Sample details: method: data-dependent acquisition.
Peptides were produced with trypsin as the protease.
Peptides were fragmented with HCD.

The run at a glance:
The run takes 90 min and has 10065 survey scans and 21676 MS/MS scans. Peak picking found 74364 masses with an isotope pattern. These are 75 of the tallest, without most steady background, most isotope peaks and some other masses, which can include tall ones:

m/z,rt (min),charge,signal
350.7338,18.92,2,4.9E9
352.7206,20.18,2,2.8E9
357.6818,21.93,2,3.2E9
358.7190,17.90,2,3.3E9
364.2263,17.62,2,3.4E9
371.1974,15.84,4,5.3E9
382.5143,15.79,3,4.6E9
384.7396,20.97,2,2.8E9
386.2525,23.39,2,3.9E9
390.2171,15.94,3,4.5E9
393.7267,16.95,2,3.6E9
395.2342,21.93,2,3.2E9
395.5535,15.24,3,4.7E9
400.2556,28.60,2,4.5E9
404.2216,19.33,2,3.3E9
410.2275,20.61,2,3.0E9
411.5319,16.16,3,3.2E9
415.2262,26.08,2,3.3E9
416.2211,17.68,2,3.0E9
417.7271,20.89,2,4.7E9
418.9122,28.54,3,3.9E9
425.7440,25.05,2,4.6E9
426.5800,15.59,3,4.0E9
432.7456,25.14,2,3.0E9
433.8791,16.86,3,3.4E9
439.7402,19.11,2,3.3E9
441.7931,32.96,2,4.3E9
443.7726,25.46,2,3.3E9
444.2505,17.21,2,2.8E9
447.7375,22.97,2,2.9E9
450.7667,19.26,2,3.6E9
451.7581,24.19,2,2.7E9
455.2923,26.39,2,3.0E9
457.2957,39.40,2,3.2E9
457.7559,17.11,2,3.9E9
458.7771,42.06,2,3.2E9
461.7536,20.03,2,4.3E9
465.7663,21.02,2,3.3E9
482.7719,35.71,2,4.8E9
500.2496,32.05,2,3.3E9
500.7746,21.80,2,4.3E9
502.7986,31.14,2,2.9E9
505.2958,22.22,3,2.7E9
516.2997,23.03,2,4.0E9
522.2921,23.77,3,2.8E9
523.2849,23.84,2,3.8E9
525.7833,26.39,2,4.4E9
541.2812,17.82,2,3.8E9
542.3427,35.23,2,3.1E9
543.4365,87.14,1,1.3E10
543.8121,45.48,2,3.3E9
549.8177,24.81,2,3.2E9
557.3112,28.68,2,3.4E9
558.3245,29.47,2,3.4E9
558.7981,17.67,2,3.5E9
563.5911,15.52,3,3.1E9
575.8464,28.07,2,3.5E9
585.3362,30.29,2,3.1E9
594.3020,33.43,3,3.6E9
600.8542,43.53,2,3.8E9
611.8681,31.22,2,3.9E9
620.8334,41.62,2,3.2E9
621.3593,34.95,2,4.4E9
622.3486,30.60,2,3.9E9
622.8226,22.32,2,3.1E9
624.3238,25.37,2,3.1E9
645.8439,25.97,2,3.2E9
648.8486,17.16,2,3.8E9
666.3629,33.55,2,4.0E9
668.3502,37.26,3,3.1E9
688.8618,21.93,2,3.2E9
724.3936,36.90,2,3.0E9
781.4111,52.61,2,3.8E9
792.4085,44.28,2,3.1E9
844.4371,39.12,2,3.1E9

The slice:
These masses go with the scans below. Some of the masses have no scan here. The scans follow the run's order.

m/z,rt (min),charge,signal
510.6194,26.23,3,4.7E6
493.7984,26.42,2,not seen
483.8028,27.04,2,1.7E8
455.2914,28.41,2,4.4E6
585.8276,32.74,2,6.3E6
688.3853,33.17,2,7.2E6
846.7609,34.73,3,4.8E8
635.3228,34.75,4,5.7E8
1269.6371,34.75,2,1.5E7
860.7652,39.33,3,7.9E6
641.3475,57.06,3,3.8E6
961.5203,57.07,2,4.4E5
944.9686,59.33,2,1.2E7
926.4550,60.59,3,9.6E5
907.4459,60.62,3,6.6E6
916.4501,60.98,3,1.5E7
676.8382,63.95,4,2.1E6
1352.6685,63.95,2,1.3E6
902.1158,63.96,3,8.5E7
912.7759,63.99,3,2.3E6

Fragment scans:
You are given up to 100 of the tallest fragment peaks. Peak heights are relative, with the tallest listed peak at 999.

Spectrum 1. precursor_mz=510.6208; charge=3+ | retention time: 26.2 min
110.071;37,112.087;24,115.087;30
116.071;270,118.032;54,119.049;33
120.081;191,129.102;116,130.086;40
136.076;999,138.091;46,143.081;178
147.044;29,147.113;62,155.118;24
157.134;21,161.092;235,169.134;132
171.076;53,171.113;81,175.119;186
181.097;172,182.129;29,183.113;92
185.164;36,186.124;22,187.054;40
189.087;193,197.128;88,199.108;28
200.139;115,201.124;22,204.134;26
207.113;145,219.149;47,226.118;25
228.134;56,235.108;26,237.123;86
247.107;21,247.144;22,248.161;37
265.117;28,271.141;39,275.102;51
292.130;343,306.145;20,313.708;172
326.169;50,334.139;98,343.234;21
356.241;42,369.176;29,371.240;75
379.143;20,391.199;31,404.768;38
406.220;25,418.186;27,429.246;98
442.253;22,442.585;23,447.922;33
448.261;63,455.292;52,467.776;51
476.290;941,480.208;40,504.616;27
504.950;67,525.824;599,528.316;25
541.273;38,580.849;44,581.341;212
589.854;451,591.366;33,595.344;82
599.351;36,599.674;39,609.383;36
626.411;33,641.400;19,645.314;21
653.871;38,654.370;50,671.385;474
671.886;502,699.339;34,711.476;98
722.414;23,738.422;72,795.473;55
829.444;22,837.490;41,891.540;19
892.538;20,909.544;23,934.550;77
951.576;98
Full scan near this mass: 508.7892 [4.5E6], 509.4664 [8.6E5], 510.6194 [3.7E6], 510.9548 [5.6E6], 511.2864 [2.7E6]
Assigned peaks: 175.12 = y1 +R, 371.24 = y3 +PV, 186.12 = y3^2, 626.41 = y5 +VR, 313.71 = y5^2, 951.58 = y8 +PVE, 476.29 = y8^2, 525.82 = y9^2 +V, 589.85 = y10^2 +Q, 671.39 = y11^2 +Y, 447.92 = y11^3, 189.09 = b2 +ST, 480.21 = b4 +YQ, 609.38 = y5-NH3, 738.42 = y6-NH3, 837.49 = y7-NH3, 934.55 = y8-NH3, 467.78 = y8-NH3^2, 580.85 = y10-H2O^2, 581.34 = y10-NH3^2, 171.08 = b2-H2O, 334.14 = b3-H2O, 161.09 = a2, 504.62 = prec-H2O^3, 169.13 = int VP-CO, 197.13 = int VP, 200.14 = int QV-CO, 228.13 = int QV, 237.12 = int TY-CO, 247.11 = int TY-H2O, 265.12 = int TY, 292.13 = int YQ, 326.17 = int PVE, 391.20 = int YQV, 112.09 = R-NH3 immonium, 136.08 = Y immonium, 671.89 = y11^2 isotope
Possible identities:
1. STYQVPVEVRPVR (prob. 99%)

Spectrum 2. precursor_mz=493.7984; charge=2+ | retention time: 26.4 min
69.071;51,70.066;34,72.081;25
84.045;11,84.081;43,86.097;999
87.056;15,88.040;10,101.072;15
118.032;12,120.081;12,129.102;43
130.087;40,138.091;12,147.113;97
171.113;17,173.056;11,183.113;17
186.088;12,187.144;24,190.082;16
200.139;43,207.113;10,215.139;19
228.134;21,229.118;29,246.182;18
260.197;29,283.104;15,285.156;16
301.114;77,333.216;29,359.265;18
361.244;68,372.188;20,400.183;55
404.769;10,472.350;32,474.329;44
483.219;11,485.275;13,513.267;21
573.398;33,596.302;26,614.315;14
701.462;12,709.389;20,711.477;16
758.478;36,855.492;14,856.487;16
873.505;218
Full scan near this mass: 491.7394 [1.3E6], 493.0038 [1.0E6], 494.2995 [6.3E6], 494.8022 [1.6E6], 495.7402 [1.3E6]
Assigned peaks: 147.11 = y1 +K, 260.20 = y2 +I, 361.24 = y3 +T, 474.33 = y4 +I, 573.40 = y5 +V, 701.46 = y6 +Q, 758.48 = y7 +G, 873.51 = y8 +D, 229.12 = b2 +ID, 513.27 = b5 +GQV, 129.10 = y1-H2O, 130.09 = y1-NH3, 855.49 = y8-H2O, 709.39 = b7-H2O, 485.28 = a5, 173.06 = int DG, 186.09 = int GQ, 187.14 = int IT-CO, 200.14 = int QV-CO, 215.14 = int IT, 228.13 = int QV, 285.16 = int GQV, 301.11 = int DGQ, 400.18 = int DGQV, 72.08 = V immonium, 84.05 = Q-NH3 immonium, 84.08 = K-NH3 immonium, 86.10 = L/I immonium, 88.04 = D immonium, 101.07 = Q immonium
Possible identities:
1. IDGQVITIK (prob. 99%)

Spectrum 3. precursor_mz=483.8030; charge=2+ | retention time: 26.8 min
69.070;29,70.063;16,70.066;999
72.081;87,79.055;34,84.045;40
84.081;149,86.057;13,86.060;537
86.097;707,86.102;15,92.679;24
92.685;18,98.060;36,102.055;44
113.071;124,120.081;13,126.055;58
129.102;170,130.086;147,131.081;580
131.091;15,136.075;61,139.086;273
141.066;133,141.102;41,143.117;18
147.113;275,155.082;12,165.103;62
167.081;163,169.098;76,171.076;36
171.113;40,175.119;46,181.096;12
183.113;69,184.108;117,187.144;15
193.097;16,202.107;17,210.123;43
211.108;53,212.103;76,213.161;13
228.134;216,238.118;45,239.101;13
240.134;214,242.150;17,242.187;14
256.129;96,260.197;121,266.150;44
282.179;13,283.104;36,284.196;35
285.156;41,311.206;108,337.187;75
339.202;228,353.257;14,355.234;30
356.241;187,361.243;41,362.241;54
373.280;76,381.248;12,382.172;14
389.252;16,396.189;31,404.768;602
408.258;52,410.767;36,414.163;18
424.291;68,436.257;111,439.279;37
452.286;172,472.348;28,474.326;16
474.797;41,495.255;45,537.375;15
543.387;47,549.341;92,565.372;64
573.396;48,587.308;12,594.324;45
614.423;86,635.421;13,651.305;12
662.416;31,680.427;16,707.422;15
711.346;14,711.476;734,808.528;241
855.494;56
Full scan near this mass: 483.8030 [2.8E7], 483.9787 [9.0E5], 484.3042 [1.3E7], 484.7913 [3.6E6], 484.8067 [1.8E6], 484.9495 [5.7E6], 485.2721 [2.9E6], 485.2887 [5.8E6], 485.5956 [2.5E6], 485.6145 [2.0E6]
Assigned peaks: 147.11 = y1 +K, 260.20 = y2 +L, 373.28 = y3 +L, 472.35 = y4 +V, 543.39 = y5 +A, 614.42 = y6 +A, 711.48 = y7 +P, 356.24 = y7^2, 808.53 = y8 +P, 404.77 = y8^2, 256.13 = b2 +(+57.02)-TP, 495.26 = b5 +PAA, 594.32 = b6 +V, 129.10 = y1-H2O, 130.09 = y1-NH3, 242.19 = y2-H2O, 238.12 = b2-H2O, 131.08 = a1, 228.13 = a2, 474.80 = prec-H2O^2, 141.10 = int PA-CO, 143.12 = int AV-CO, 169.10 = int PA, 171.11 = int AV, 213.16 = int VL, 240.13 = int PAA, 242.15 = int AAV, 266.15 = int PPA, 284.20 = int AVL, 337.19 = int PPAA, 339.20 = int PAAV, 355.23 = int AAVL, 436.26 = int PPAAV, 452.29 = int PAAVL, 549.34 = int PPAAVL, 565.37 = int PAAVLL, 70.07 = P immonium, 72.08 = V immonium, 84.08 = K-NH3 immonium, 86.10 = L/I immonium, 131.09 = y1-NH3 isotope
Possible identities:
1. (+57.02)-TPPAAVLLK (prob. 90%)

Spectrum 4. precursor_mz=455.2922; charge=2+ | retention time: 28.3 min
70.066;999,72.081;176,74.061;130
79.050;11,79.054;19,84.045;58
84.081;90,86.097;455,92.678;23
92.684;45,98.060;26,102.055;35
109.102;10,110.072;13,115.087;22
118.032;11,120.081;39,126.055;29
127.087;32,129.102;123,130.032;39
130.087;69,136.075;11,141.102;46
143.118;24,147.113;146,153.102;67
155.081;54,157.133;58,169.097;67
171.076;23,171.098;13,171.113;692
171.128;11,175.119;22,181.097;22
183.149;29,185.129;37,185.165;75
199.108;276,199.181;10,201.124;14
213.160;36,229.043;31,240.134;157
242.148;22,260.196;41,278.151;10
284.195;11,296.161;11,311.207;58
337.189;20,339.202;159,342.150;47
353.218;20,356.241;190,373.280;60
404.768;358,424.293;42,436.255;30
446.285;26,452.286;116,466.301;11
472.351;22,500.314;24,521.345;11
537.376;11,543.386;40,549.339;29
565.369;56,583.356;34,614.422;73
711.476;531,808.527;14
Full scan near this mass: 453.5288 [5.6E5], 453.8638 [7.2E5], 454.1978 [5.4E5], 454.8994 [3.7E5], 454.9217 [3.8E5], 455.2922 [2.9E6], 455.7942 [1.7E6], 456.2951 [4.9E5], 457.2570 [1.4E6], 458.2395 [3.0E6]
Against scan 3, this peptide measures about 57.02 Da lighter. The peaks in common include that scan's y3, y4, y5, y6, y7, y7^2, y8 and y8^2. Moved by the same mass: scan 3's b2 to 199.11.
Assigned peaks: 147.11 = y1 +K, 260.20 = y2 +L, 373.28 = y3 +L, 472.35 = y4 +V, 543.39 = y5 +A, 614.42 = y6 +A, 711.48 = y7 +P, 356.24 = y7^2, 808.53 = y8 +P, 404.77 = y8^2, 199.11 = b2 +TP, 296.16 = b3 +P, 129.10 = y1-H2O, 130.09 = y1-NH3, 181.10 = b2-H2O, 278.15 = b3-H2O, 74.06 = a1, 171.11 = a2, 446.29 = prec-H2O^2, 141.10 = int PA-CO, 169.10 = int PA, 185.17 = int VL-CO, 213.16 = int VL, 240.13 = int PAA, 242.15 = int AAV, 284.20 = int AVL, 337.19 = int PPAA, 339.20 = int PAAV, 436.26 = int PPAAV, 452.29 = int PAAVL, 549.34 = int PPAAVL, 565.37 = int PAAVLL, 70.07 = P immonium, 72.08 = V immonium, 84.08 = K-NH3 immonium, 86.10 = L/I immonium
Possible identities:
1. TPPAAVLLK (prob. 99%)

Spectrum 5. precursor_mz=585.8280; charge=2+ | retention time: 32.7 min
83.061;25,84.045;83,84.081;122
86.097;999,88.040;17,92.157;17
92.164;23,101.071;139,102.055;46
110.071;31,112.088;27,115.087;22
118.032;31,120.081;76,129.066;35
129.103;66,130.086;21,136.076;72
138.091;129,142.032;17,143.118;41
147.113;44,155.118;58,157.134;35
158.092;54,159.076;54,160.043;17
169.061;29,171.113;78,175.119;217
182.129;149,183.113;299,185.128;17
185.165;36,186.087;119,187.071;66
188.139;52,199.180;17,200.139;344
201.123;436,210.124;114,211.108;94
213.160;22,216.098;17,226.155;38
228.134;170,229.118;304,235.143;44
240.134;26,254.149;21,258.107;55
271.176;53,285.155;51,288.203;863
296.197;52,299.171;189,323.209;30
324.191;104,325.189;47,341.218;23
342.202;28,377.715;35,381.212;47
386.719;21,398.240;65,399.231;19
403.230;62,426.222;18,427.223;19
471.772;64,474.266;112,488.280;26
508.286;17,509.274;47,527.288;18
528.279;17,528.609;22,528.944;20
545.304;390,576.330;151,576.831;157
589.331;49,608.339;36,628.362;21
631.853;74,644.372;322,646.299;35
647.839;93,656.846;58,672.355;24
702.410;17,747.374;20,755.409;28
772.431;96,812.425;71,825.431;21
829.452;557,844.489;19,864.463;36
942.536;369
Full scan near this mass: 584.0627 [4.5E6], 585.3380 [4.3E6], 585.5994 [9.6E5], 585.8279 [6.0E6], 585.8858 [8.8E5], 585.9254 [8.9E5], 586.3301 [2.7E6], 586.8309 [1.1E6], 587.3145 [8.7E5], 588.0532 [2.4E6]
Assigned peaks: 175.12 = y1 +R, 288.20 = y2 +L, 403.23 = y3 +D, 474.27 = y4 +A, 545.30 = y5 +A, 644.37 = y6 +V, 772.43 = y7 +Q, 386.72 = y7^2, 829.45 = y8 +G, 942.54 = y9 +I, 471.77 = y9^2, 228.13 = b2 +QV, 341.22 = b3 +I, 398.24 = b4 +G, 158.09 = y1-NH3, 271.18 = y2-NH3, 527.29 = y5-H2O, 528.28 = y5-NH3, 755.41 = y7-NH3, 377.72 = y7-H2O^2, 812.43 = y8-NH3, 210.12 = b2-H2O, 211.11 = b2-NH3, 323.21 = b3-H2O, 324.19 = b3-NH3, 381.21 = b4-NH3, 508.29 = b5-H2O, 509.27 = b5-NH3, 608.34 = b6-NH3, 864.46 = b9-H2O, 101.07 = a1, 200.14 = a2, 576.33 = prec-H2O^2, 143.12 = int IG-CO, 159.08 = int AD-CO, 171.11 = int IG, 185.17 = int VI-CO, 186.09 = int GQ, 187.07 = int AD, 201.12 = int DL-CO, 213.16 = int VI, 229.12 = int DL, 258.11 = int AAD, 285.16 = int GQV, 299.17 = int IGQ, 84.05 = Q-NH3 immonium, 86.10 = L/I immonium, 88.04 = D immonium, 112.09 = R-NH3 immonium, 576.83 = prec-H2O^2 isotope
Possible identities:
1. QVIGQVAADLR via the M+1 peak (prob. 75%)
2. Q(+0.98)VIGQVAADLR (prob. 15%)
The 1 Da shift has two readings: isotope or deamidation.

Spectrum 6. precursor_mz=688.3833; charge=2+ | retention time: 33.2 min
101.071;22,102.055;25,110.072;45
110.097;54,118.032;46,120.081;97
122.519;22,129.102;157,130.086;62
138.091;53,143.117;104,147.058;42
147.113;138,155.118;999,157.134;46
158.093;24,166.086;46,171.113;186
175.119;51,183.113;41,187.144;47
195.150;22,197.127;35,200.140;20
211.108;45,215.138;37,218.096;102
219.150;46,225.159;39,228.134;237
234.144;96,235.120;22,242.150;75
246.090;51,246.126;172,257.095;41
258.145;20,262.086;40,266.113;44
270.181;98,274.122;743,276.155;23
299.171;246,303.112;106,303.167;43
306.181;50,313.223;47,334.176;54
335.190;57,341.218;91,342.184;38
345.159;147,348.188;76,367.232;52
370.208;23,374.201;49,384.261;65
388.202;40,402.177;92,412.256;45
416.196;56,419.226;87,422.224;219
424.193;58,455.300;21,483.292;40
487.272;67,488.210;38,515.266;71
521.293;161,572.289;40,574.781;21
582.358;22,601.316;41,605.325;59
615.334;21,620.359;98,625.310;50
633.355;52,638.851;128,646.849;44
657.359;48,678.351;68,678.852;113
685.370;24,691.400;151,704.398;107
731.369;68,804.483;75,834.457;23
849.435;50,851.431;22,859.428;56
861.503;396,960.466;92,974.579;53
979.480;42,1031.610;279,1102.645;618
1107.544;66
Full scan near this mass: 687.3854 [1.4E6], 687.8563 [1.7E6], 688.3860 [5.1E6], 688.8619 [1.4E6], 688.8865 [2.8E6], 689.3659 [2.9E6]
Assigned peaks: -
Possible identities: unassigned

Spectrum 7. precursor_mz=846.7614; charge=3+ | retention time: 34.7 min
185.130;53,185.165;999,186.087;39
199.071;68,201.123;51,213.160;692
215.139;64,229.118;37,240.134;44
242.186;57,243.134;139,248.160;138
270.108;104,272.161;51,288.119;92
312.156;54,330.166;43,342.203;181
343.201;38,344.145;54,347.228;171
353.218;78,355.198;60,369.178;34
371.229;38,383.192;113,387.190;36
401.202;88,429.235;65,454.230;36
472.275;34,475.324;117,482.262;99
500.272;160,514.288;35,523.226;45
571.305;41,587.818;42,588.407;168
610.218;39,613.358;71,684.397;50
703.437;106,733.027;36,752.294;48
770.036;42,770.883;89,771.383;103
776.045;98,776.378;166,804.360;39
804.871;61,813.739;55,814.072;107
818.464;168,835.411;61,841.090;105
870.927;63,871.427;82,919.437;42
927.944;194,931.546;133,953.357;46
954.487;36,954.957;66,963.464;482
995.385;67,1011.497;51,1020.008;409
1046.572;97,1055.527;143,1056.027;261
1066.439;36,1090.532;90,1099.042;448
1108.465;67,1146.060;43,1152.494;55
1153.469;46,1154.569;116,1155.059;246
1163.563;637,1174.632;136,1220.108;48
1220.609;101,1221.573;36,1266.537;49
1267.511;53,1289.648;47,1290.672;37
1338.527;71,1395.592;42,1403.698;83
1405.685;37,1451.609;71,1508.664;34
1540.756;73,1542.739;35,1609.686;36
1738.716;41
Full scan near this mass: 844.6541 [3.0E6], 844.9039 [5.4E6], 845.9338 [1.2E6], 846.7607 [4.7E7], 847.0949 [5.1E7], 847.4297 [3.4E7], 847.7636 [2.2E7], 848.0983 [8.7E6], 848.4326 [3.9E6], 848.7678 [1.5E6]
Assigned peaks: 248.16 = y2 +TK, 347.23 = y3 +V, 475.32 = y4 +K, 588.41 = y5 +L, 703.44 = y6 +D, 818.46 = y7 +D, 931.55 = y8 +I, 1046.57 = y9 +D, 1174.63 = y11 +GA, 587.82 = y11^2, 1289.65 = y12 +D, 1403.70 = y13 +N, 1540.76 = y14 +H, 770.88 = y14^2, 835.41 = y15^2 +E, 870.93 = y16^2 +A, 927.94 = y17^2 +N, 963.46 = y18^2 +A, 1020.01 = y19^2 +I, 1055.53 = y20^2 +A, 1099.04 = y21^2 +S, 733.03 = y21^3, 1163.56 = y22^2 +E, 776.05 = y22^3, 1220.11 = y23^2 +L, 813.74 = y23^3, 213.16 = b2 +VL, 342.20 = b3 +E, 429.24 = b4 +S, 500.27 = b5 +A, 613.36 = b6 +I, 684.40 = b7 +A, 804.36 = b16^2, 1146.06 = b22^2, 919.44 = y17-NH3^2, 954.96 = y18-NH3^2, 1011.50 = y19-NH3^2, 1090.53 = y21-NH3^2, 1154.57 = y22-H2O^2, 1155.06 = y22-NH3^2, 482.26 = b5-H2O, 185.17 = a2, 472.28 = a5, 841.09 = prec-NH3^3, 185.13 = int AI, 186.09 = int AN, 201.12 = int VT, 215.14 = int LE-CO, 229.12 = int DI, 242.19 = int LK, 243.13 = int LE, 270.11 = int ESA-H2O, 272.16 = int SAI, 288.12 = int ESA, 312.16 = int LES-H2O, 330.17 = int LES, 343.20 = int SAIA, 344.15 = int DID, 401.20 = int LESA, 771.38 = y14^2 isotope, 776.38 = y22^3 isotope, 814.07 = y23^3 isotope, 871.43 = y16^2 isotope, 1056.03 = y20^2 isotope, 1220.61 = y23^2 isotope
Possible identities:
1. VLESAIANAEHNDGADIDDLKVTK (prob. 99%)

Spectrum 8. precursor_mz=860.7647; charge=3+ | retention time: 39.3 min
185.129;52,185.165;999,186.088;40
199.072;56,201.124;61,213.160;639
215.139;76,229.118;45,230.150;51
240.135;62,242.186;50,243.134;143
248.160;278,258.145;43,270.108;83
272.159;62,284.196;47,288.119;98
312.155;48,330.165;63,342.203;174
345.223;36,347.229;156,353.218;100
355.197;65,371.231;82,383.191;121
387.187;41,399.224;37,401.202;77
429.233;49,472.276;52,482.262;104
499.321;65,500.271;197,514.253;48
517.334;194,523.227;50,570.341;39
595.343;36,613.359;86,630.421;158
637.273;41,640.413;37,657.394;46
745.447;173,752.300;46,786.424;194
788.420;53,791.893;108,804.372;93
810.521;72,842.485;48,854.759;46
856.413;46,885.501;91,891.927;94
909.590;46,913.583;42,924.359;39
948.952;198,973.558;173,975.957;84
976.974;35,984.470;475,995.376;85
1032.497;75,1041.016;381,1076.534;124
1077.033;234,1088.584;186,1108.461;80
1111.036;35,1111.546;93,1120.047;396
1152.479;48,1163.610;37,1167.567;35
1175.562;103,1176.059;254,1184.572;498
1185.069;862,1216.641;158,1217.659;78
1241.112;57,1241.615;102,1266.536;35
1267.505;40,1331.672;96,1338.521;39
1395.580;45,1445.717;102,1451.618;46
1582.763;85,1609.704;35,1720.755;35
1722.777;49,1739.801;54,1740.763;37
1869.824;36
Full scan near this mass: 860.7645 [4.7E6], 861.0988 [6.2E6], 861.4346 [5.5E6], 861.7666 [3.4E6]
Against scan 7, this peptide measures about 42.01 Da heavier. The peaks in common include that scan's b2, b3, b4, b5, b6, b16^2, y2 and y3. Moved by the same mass: that scan's y4 to 517.33, y5 to 630.42, y6 to 745.45, y8 to 973.56, y9 to 1088.58.
Assigned peaks: 248.16 = y2 +TK, 347.23 = y3 +V, 517.33 = y4 +K(+42.01), 630.42 = y5 +L, 745.45 = y6 +D, 973.56 = y8 +ID, 1088.58 = y9 +D, 1216.64 = y11 +GA, 1331.67 = y12 +D, 1445.72 = y13 +N, 1582.76 = y14 +H, 791.89 = y14^2, 856.41 = y15^2 +E, 891.93 = y16^2 +A, 948.95 = y17^2 +N, 984.47 = y18^2 +A, 1041.02 = y19^2 +I, 1076.53 = y20^2 +A, 1120.05 = y21^2 +S, 1184.57 = y22^2 +E, 1241.11 = y23^2 +L, 213.16 = b2 +VL, 342.20 = b3 +E, 429.23 = b4 +S, 500.27 = b5 +A, 613.36 = b6 +I, 804.37 = b16^2, 230.15 = y2-H2O, 499.32 = y4-H2O, 1111.04 = y21-H2O^2, 1111.55 = y21-NH3^2, 1175.56 = y22-H2O^2, 1176.06 = y22-NH3^2, 482.26 = b5-H2O, 595.34 = b6-H2O, 185.17 = a2, 472.28 = a5, 854.76 = prec-H2O^3, 185.13 = int AI, 186.09 = int AN, 201.12 = int VT, 215.14 = int LE-CO, 229.12 = int DI, 243.13 = int LE, 270.11 = int ESA-H2O, 272.16 = int SAI, 284.20 = int LK(+42.01), 288.12 = int ESA, 312.16 = int LES-H2O, 330.17 = int LES, 353.22 = int K(+42.01)VT-H2O, 371.23 = int K(+42.01)VT, 399.22 = int DLK(+42.01), 401.20 = int LESA, 514.25 = int DDLK(+42.01), 1077.03 = y20^2 isotope, 1185.07 = y22^2 isotope, 1241.62 = y23^2 isotope
Possible identities:
1. VLESAIANAEHNDGADIDDLK(+42.01)VTK (prob. 90%)

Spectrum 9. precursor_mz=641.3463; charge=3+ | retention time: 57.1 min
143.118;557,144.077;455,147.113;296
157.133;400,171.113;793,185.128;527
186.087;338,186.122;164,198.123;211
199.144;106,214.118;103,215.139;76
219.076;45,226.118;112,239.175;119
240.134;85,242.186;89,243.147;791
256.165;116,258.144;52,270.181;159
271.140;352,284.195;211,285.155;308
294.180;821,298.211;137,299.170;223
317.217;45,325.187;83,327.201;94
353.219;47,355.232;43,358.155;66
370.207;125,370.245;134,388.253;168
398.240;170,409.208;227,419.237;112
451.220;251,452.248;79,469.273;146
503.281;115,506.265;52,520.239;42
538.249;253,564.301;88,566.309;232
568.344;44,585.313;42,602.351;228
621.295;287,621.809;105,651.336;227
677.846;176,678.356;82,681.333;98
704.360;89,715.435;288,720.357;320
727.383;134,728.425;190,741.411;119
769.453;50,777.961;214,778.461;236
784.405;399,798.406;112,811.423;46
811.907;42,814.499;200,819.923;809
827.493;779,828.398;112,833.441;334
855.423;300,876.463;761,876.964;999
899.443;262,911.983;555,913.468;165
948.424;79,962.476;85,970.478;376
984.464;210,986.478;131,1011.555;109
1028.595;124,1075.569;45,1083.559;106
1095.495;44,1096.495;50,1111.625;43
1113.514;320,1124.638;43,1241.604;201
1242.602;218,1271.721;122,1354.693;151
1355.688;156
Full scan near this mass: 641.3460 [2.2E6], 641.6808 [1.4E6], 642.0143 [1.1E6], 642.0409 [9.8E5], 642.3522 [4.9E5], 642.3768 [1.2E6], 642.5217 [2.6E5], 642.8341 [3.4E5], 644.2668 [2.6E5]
Assigned peaks: 147.11 = y1 +K, 294.18 = y2 +F, 409.21 = y3 +D, 538.25 = y4 +E, 651.34 = y5 +I, 798.41 = y6 +F, 855.42 = y7 +G, 984.46 = y8 +E, 1113.51 = y9 +E, 1241.60 = y10 +K, 621.30 = y10^2, 1354.69 = y11 +L, 677.85 = y11^2, 727.38 = y12^2 +V, 784.41 = y13^2 +N, 819.92 = y14^2 +A, 876.46 = y15^2 +I, 911.98 = y16^2 +A, 171.11 = b2 +VA, 284.20 = b3 +I, 355.23 = b4 +A, 469.27 = b5 +N, 568.34 = b6 +V, 1124.64 = b11, 520.24 = y4-H2O, 1095.50 = y9-H2O, 1096.50 = y9-NH3, 452.25 = b5-NH3, 143.12 = a2, 256.17 = int AIA, 285.16 = int ANV, 299.17 = int IAN, 327.20 = int NVL, 370.21 = int AIAN, 398.24 = int IANV, 876.96 = y15^2 isotope, 1242.60 = y10 isotope, 1355.69 = y11 isotope
Possible identities:
1. VAIANVLKEEGFIEDFK (prob. 99%)

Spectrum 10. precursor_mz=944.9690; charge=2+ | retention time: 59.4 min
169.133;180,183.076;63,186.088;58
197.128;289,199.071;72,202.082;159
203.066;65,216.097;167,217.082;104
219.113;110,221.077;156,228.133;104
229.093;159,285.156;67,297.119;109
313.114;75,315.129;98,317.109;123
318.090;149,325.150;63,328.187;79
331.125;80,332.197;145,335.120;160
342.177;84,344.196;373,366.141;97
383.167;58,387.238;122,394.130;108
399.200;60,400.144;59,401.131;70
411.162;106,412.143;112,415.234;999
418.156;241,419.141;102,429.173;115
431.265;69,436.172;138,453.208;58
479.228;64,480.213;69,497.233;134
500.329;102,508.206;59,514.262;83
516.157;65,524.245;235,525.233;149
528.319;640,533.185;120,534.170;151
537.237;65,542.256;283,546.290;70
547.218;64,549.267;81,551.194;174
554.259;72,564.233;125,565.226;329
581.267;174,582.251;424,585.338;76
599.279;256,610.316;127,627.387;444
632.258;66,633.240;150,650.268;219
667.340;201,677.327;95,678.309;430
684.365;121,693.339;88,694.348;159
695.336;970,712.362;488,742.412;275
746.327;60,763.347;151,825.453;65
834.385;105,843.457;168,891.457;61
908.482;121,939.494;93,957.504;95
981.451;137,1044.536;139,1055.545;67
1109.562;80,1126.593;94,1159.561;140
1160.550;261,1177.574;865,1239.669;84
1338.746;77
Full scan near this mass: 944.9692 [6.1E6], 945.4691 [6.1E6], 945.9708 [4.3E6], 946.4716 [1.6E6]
Assigned peaks: 221.08 = y2 +SD, 335.12 = y3 +N, 436.17 = y4 +T, 551.19 = y5 +D, 650.27 = y6 +V, 763.35 = y7 +I, 834.39 = y8 +A, 981.45 = y9 +F, 1177.57 = y11 +PV, 315.13 = b3 +EAN, 429.17 = b4 +N, 542.26 = b5 +L, 599.28 = b6 +G, 712.36 = b7 +I, 908.48 = b9 +PV, 1055.55 = b10 +F, 1126.59 = b11 +A, 1239.67 = b12 +I, 1338.75 = b13 +V, 203.07 = y2-H2O, 317.11 = y3-H2O, 318.09 = y3-NH3, 418.16 = y4-H2O, 419.14 = y4-NH3, 533.19 = y5-H2O, 534.17 = y5-NH3, 632.26 = y6-H2O, 633.24 = y6-NH3, 746.33 = y7-NH3, 1159.56 = y11-H2O, 1160.55 = y11-NH3, 183.08 = b2-H2O, 297.12 = b3-H2O, 411.16 = b4-H2O, 412.14 = b4-NH3, 524.25 = b5-H2O, 525.23 = b5-NH3, 581.27 = b6-H2O, 582.25 = b6-NH3, 694.35 = b7-H2O, 695.34 = b7-NH3, 891.46 = b9-NH3, 1109.56 = b11-NH3, 514.26 = a5, 684.37 = a7, 169.13 = int PV-CO, 186.09 = int AN, 197.13 = int PV, 199.07 = int DT-H2O, 202.08 = int NS, 216.10 = int TN, 217.08 = int DT, 219.11 = int FA, 228.13 = int NL, 229.09 = int NN, 285.16 = int NLG, 313.11 = int DTN-H2O, 328.19 = int IVD, 331.13 = int DTN, 332.20 = int FAI, 342.18 = int NNL, 344.20 = int PVF, 399.20 = int NNLG, 415.23 = int PVFA, 431.27 = int VFAI, 528.32 = int PVFAI, 627.39 = int PVFAIV
Possible identities:
1. EANNLGIPVFAIVDTNSD (prob. 99%)

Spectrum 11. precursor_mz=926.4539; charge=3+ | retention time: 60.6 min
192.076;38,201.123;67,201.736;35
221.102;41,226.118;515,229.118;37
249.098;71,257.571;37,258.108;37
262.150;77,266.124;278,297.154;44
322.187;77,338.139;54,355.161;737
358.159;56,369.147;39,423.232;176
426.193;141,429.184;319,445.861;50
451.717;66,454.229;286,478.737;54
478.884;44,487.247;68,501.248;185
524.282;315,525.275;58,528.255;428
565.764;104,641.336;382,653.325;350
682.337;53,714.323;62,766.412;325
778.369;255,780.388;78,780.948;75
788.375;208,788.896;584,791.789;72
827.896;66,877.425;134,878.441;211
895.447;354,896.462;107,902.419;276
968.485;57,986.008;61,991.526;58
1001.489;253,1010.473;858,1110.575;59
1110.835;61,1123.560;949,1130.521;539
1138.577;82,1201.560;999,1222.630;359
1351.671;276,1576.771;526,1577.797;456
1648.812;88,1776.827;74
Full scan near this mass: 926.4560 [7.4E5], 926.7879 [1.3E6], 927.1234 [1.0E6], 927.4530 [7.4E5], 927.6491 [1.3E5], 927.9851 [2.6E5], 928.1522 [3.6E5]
Assigned peaks: 322.19 = y2 +FR, 423.23 = y3 +T, 524.28 = y4 +T, 653.33 = y5 +E, 766.41 = y6 +L, 895.45 = y7 +E, 1010.47 = y8 +D, 1123.56 = y9 +I, 1222.63 = y10 +V, 1351.67 = y11 +E, 1576.77 = y13 +PQ, 788.90 = y13^2, 266.12 = b2 +(+57.02)-AH, 429.18 = b3 +Y, 528.26 = b4 +V, 641.34 = b5 +L, 788.38 = b6 +M(+15.99), 902.42 = b7 +N, 451.72 = b7^2, 1001.49 = b8 +V, 501.25 = b8^2, 1130.52 = b9 +E, 565.76 = b9^2, 1201.56 = b10 +A, 778.37 = b13^2 +PQE, 827.90 = b14^2 +V, 877.43 = y7-H2O, 878.44 = y7-NH3, 780.39 = y13-NH3^2, 201.12 = int VE-CO, 226.12 = int PQ, 229.12 = int VE, 258.11 = int QE, 297.15 = int APQ, 355.16 = int PQE, 358.16 = int IDE, 454.23 = int PQEV, 682.34 = int PQEVID
Possible identities:
1. (+57.02)-AHYVLM(+15.99)NVEAPQEVIDELETTFR (prob. 40%)
2. AH(+57.02)YVLM(+15.99)NVEAPQEVIDELETTFR (prob. 30%)
These differ only in where the modification sits.

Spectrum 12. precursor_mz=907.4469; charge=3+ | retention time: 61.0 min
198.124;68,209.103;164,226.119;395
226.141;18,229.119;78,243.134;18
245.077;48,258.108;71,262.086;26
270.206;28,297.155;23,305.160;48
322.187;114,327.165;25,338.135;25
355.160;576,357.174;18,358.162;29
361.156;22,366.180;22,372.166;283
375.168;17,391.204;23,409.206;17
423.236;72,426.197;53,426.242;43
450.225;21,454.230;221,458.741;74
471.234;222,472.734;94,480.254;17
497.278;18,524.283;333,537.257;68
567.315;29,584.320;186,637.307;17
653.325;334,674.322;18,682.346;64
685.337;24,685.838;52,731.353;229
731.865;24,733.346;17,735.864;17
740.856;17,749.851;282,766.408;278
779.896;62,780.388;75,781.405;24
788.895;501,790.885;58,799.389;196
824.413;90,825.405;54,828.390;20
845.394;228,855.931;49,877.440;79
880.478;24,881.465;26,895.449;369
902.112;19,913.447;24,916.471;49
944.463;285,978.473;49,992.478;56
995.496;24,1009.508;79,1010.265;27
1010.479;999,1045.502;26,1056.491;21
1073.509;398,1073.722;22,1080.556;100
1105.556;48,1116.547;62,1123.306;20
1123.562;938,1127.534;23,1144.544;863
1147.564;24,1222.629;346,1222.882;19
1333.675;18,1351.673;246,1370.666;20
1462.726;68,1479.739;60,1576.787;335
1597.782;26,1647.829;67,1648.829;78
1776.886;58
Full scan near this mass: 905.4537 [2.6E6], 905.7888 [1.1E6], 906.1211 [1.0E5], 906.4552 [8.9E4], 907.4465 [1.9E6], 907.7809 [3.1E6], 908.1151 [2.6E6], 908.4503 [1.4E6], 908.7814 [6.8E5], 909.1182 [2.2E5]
Assigned peaks: 322.19 = y2 +FR, 423.24 = y3 +T, 524.28 = y4 +T, 653.33 = y5 +E, 327.17 = y5^2, 766.41 = y6 +L, 895.45 = y7 +E, 1010.48 = y8 +D, 1123.56 = y9 +I, 1222.63 = y10 +V, 1351.67 = y11 +E, 1479.74 = y12 +Q, 1576.79 = y13 +P, 788.90 = y13^2, 1647.83 = y14 +A, 824.41 = y14^2, 995.50 = y17^2 +NVE, 209.10 = b2 +AH, 372.17 = b3 +Y, 471.23 = b4 +V, 584.32 = b5 +L, 731.35 = b6 +M(+15.99), 366.18 = b6^2, 845.39 = b7 +N, 944.46 = b8 +V, 472.73 = b8^2, 1073.51 = b9 +E, 537.26 = b9^2, 1144.54 = b10 +A, 685.34 = b12^2 +PQ, 749.85 = b13^2 +E, 1597.78 = b14 +V, 799.39 = b14^2, 855.93 = b15^2 +I, 913.45 = b16^2 +D, 305.16 = y2-NH3, 877.44 = y7-H2O, 992.48 = y8-H2O, 1105.56 = y9-H2O, 1333.68 = y11-H2O, 779.90 = y13-H2O^2, 780.39 = y13-NH3^2, 1116.55 = y19-H2O^2, 357.17 = b6-H2O^2, 1009.51 = b9-CH4SO, 1056.49 = b9-NH3, 740.86 = b13-H2O^2, 916.47 = a8, 198.12 = int PQ-CO, 226.12 = int PQ, 229.12 = int VE, 243.13 = int EL, 245.08 = int DE, 258.11 = int QE, 262.09 = int M(+15.99)N, 297.16 = int APQ, 355.16 = int PQE, 358.16 = int IDE, 361.16 = int M(+15.99)NV, 375.17 = int LM(+15.99)N, 426.20 = int EAPQ, 454.23 = int PQEV, 567.32 = int PQEVI, 1648.83 = y14 isotope
Possible identities:
1. AHYVLM(+15.99)NVEAPQEVIDELETTFR (prob. 99%)

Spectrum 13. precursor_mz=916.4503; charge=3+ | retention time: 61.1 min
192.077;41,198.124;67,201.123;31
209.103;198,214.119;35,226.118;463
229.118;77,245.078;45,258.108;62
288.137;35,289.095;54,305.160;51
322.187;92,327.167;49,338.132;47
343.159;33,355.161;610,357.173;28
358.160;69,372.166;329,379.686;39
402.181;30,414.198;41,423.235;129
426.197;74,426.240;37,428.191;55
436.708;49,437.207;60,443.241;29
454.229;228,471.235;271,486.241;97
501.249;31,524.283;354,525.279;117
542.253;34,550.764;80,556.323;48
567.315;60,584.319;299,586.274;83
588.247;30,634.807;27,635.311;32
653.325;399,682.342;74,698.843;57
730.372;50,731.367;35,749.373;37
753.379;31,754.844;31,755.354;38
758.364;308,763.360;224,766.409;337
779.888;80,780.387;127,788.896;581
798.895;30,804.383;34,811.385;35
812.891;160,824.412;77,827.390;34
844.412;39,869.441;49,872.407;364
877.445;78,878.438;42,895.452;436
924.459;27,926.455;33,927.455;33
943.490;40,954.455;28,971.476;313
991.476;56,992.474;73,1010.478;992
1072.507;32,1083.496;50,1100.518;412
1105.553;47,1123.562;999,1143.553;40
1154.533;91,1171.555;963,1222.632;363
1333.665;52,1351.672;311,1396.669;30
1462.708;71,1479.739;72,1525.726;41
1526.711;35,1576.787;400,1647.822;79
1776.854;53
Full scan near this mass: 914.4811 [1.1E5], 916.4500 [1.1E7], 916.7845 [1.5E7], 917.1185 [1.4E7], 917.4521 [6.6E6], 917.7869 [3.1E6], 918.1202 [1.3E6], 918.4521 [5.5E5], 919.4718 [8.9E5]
Assigned peaks: -
Possible identities: no confident match

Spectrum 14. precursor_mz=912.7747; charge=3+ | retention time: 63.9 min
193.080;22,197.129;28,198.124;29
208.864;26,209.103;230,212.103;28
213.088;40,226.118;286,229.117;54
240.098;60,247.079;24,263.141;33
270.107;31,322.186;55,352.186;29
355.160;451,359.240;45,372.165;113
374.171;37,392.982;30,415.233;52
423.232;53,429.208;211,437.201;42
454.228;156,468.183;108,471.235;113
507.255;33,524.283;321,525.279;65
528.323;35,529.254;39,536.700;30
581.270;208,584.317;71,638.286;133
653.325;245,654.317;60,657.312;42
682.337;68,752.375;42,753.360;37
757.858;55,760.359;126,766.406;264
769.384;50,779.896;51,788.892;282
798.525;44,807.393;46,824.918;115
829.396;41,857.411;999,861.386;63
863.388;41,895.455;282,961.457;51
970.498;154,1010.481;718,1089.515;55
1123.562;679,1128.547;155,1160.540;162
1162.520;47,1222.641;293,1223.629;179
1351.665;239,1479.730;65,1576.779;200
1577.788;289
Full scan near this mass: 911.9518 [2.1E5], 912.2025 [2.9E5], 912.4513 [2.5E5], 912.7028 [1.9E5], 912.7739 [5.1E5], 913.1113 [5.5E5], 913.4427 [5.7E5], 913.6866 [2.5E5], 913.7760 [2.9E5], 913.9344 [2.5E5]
Compared with scan 12, this peptide measures about 15.98 Da heavier. The peaks in common include scan 12's y7, y8, y9, y10, y11, y12, y13 and y13^2. Moved by the same mass, divided by the ion's charge: that scan's b7 to 861.39, b9 to 1089.52, b10 to 1160.54, b13^2 to 757.86, b14^2 to 807.39.
Assigned peaks: 322.19 = y2 +FR, 423.23 = y3 +T, 524.28 = y4 +T, 653.33 = y5 +E, 766.41 = y6 +L, 895.46 = y7 +E, 1010.48 = y8 +D, 1123.56 = y9 +I, 1222.64 = y10 +V, 1351.67 = y11 +E, 1479.73 = y12 +Q, 1576.78 = y13 +P, 788.89 = y13^2, 209.10 = b2 +AH, 372.17 = b3 +Y, 471.24 = b4 +V, 584.32 = b5 +L, 861.39 = b7 +M(+31.99)N, 1089.52 = b9 +VE, 1160.54 = b10 +A, 757.86 = b13^2 +PQE, 807.39 = b14^2 +V, 507.26 = y4-NH3, 779.90 = y13-H2O^2, 198.12 = int PQ-CO, 226.12 = int PQ, 229.12 = int VE, 263.14 = int YV, 355.16 = int PQE, 454.23 = int PQEV, 682.34 = int PQEVID, 1577.79 = y13 isotope
Possible identities:
1. AHYVLM(+31.99)NVEAPQEVIDELETTFR (prob. 85%)

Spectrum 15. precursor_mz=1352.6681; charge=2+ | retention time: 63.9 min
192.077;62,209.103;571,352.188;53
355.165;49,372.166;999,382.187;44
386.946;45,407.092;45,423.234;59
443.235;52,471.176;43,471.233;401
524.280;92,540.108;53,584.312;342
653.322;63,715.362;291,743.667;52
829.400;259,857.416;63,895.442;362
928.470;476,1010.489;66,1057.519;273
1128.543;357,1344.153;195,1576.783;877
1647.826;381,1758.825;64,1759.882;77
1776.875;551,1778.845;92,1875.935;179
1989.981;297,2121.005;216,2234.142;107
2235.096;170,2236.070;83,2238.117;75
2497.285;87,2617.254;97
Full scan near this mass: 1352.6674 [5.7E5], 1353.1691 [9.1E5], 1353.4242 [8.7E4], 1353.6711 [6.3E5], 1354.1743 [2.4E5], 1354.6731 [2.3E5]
Against scan 12, this peptide measures about 16.00 Da lighter. Recurring here: scan 12's b5, y3, y4, y5, y7, y8, y13 and y14. Moved by the same mass: scan 12's b6 to 715.36, b7 to 829.40, b8 to 928.47, b9 to 1057.52, b10 to 1128.54.
Assigned peaks: 423.23 = y3 +TFR, 524.28 = y4 +T, 653.32 = y5 +E, 895.44 = y7 +EL, 1010.49 = y8 +D, 1576.78 = y13, 1647.83 = y14 +A, 1776.88 = y15 +E, 1875.94 = y16 +V, 1989.98 = y17 +N, 2121.01 = y18 +M, 2234.14 = y19 +L, 209.10 = b2 +AH, 372.17 = b3 +Y, 471.23 = b4 +V, 584.31 = b5 +L, 715.36 = b6 +M, 829.40 = b7 +N, 928.47 = b8 +V, 1057.52 = b9 +E, 1128.54 = b10 +A, 1758.83 = y15-H2O, 1344.15 = prec-NH3^2
Possible identities:
1. AHYVLMNVEAPQEVIDELETTFR (prob. 99%)

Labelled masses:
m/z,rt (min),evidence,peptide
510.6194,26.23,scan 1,STYQVPVEVRPVR
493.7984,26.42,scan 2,IDGQVITIK
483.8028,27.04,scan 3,(+57.02)-TPPAAVLLK
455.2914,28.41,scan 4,TPPAAVLLK
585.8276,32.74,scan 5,QVIGQVAADLR via the M+1 peak (uncertain)
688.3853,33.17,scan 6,unlabelled
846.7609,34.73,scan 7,VLESAIANAEHNDGADIDDLKVTK
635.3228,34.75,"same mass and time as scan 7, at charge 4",VLESAIANAEHNDGADIDDLKVTK
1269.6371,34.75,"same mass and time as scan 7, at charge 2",VLESAIANAEHNDGADIDDLKVTK
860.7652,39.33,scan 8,VLESAIANAEHNDGADIDDLK(+42.01)VTK
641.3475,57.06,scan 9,VAIANVLKEEGFIEDFK
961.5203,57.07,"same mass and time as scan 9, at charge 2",VAIANVLKEEGFIEDFK
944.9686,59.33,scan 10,EANNLGIPVFAIVDTNSD
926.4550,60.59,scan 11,(+57.02)-AHYVLM(+15.99)NVEAPQEVIDELETTFR (only a guess)
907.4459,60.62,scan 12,AHYVLM(+15.99)NVEAPQEVIDELETTFR
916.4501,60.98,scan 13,unlabelled
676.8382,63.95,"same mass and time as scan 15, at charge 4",AHYVLMNVEAPQEVIDELETTFR
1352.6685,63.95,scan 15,AHYVLMNVEAPQEVIDELETTFR
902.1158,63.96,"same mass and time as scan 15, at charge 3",AHYVLMNVEAPQEVIDELETTFR
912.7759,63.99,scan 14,AHYVLM(+31.99)NVEAPQEVIDELETTFR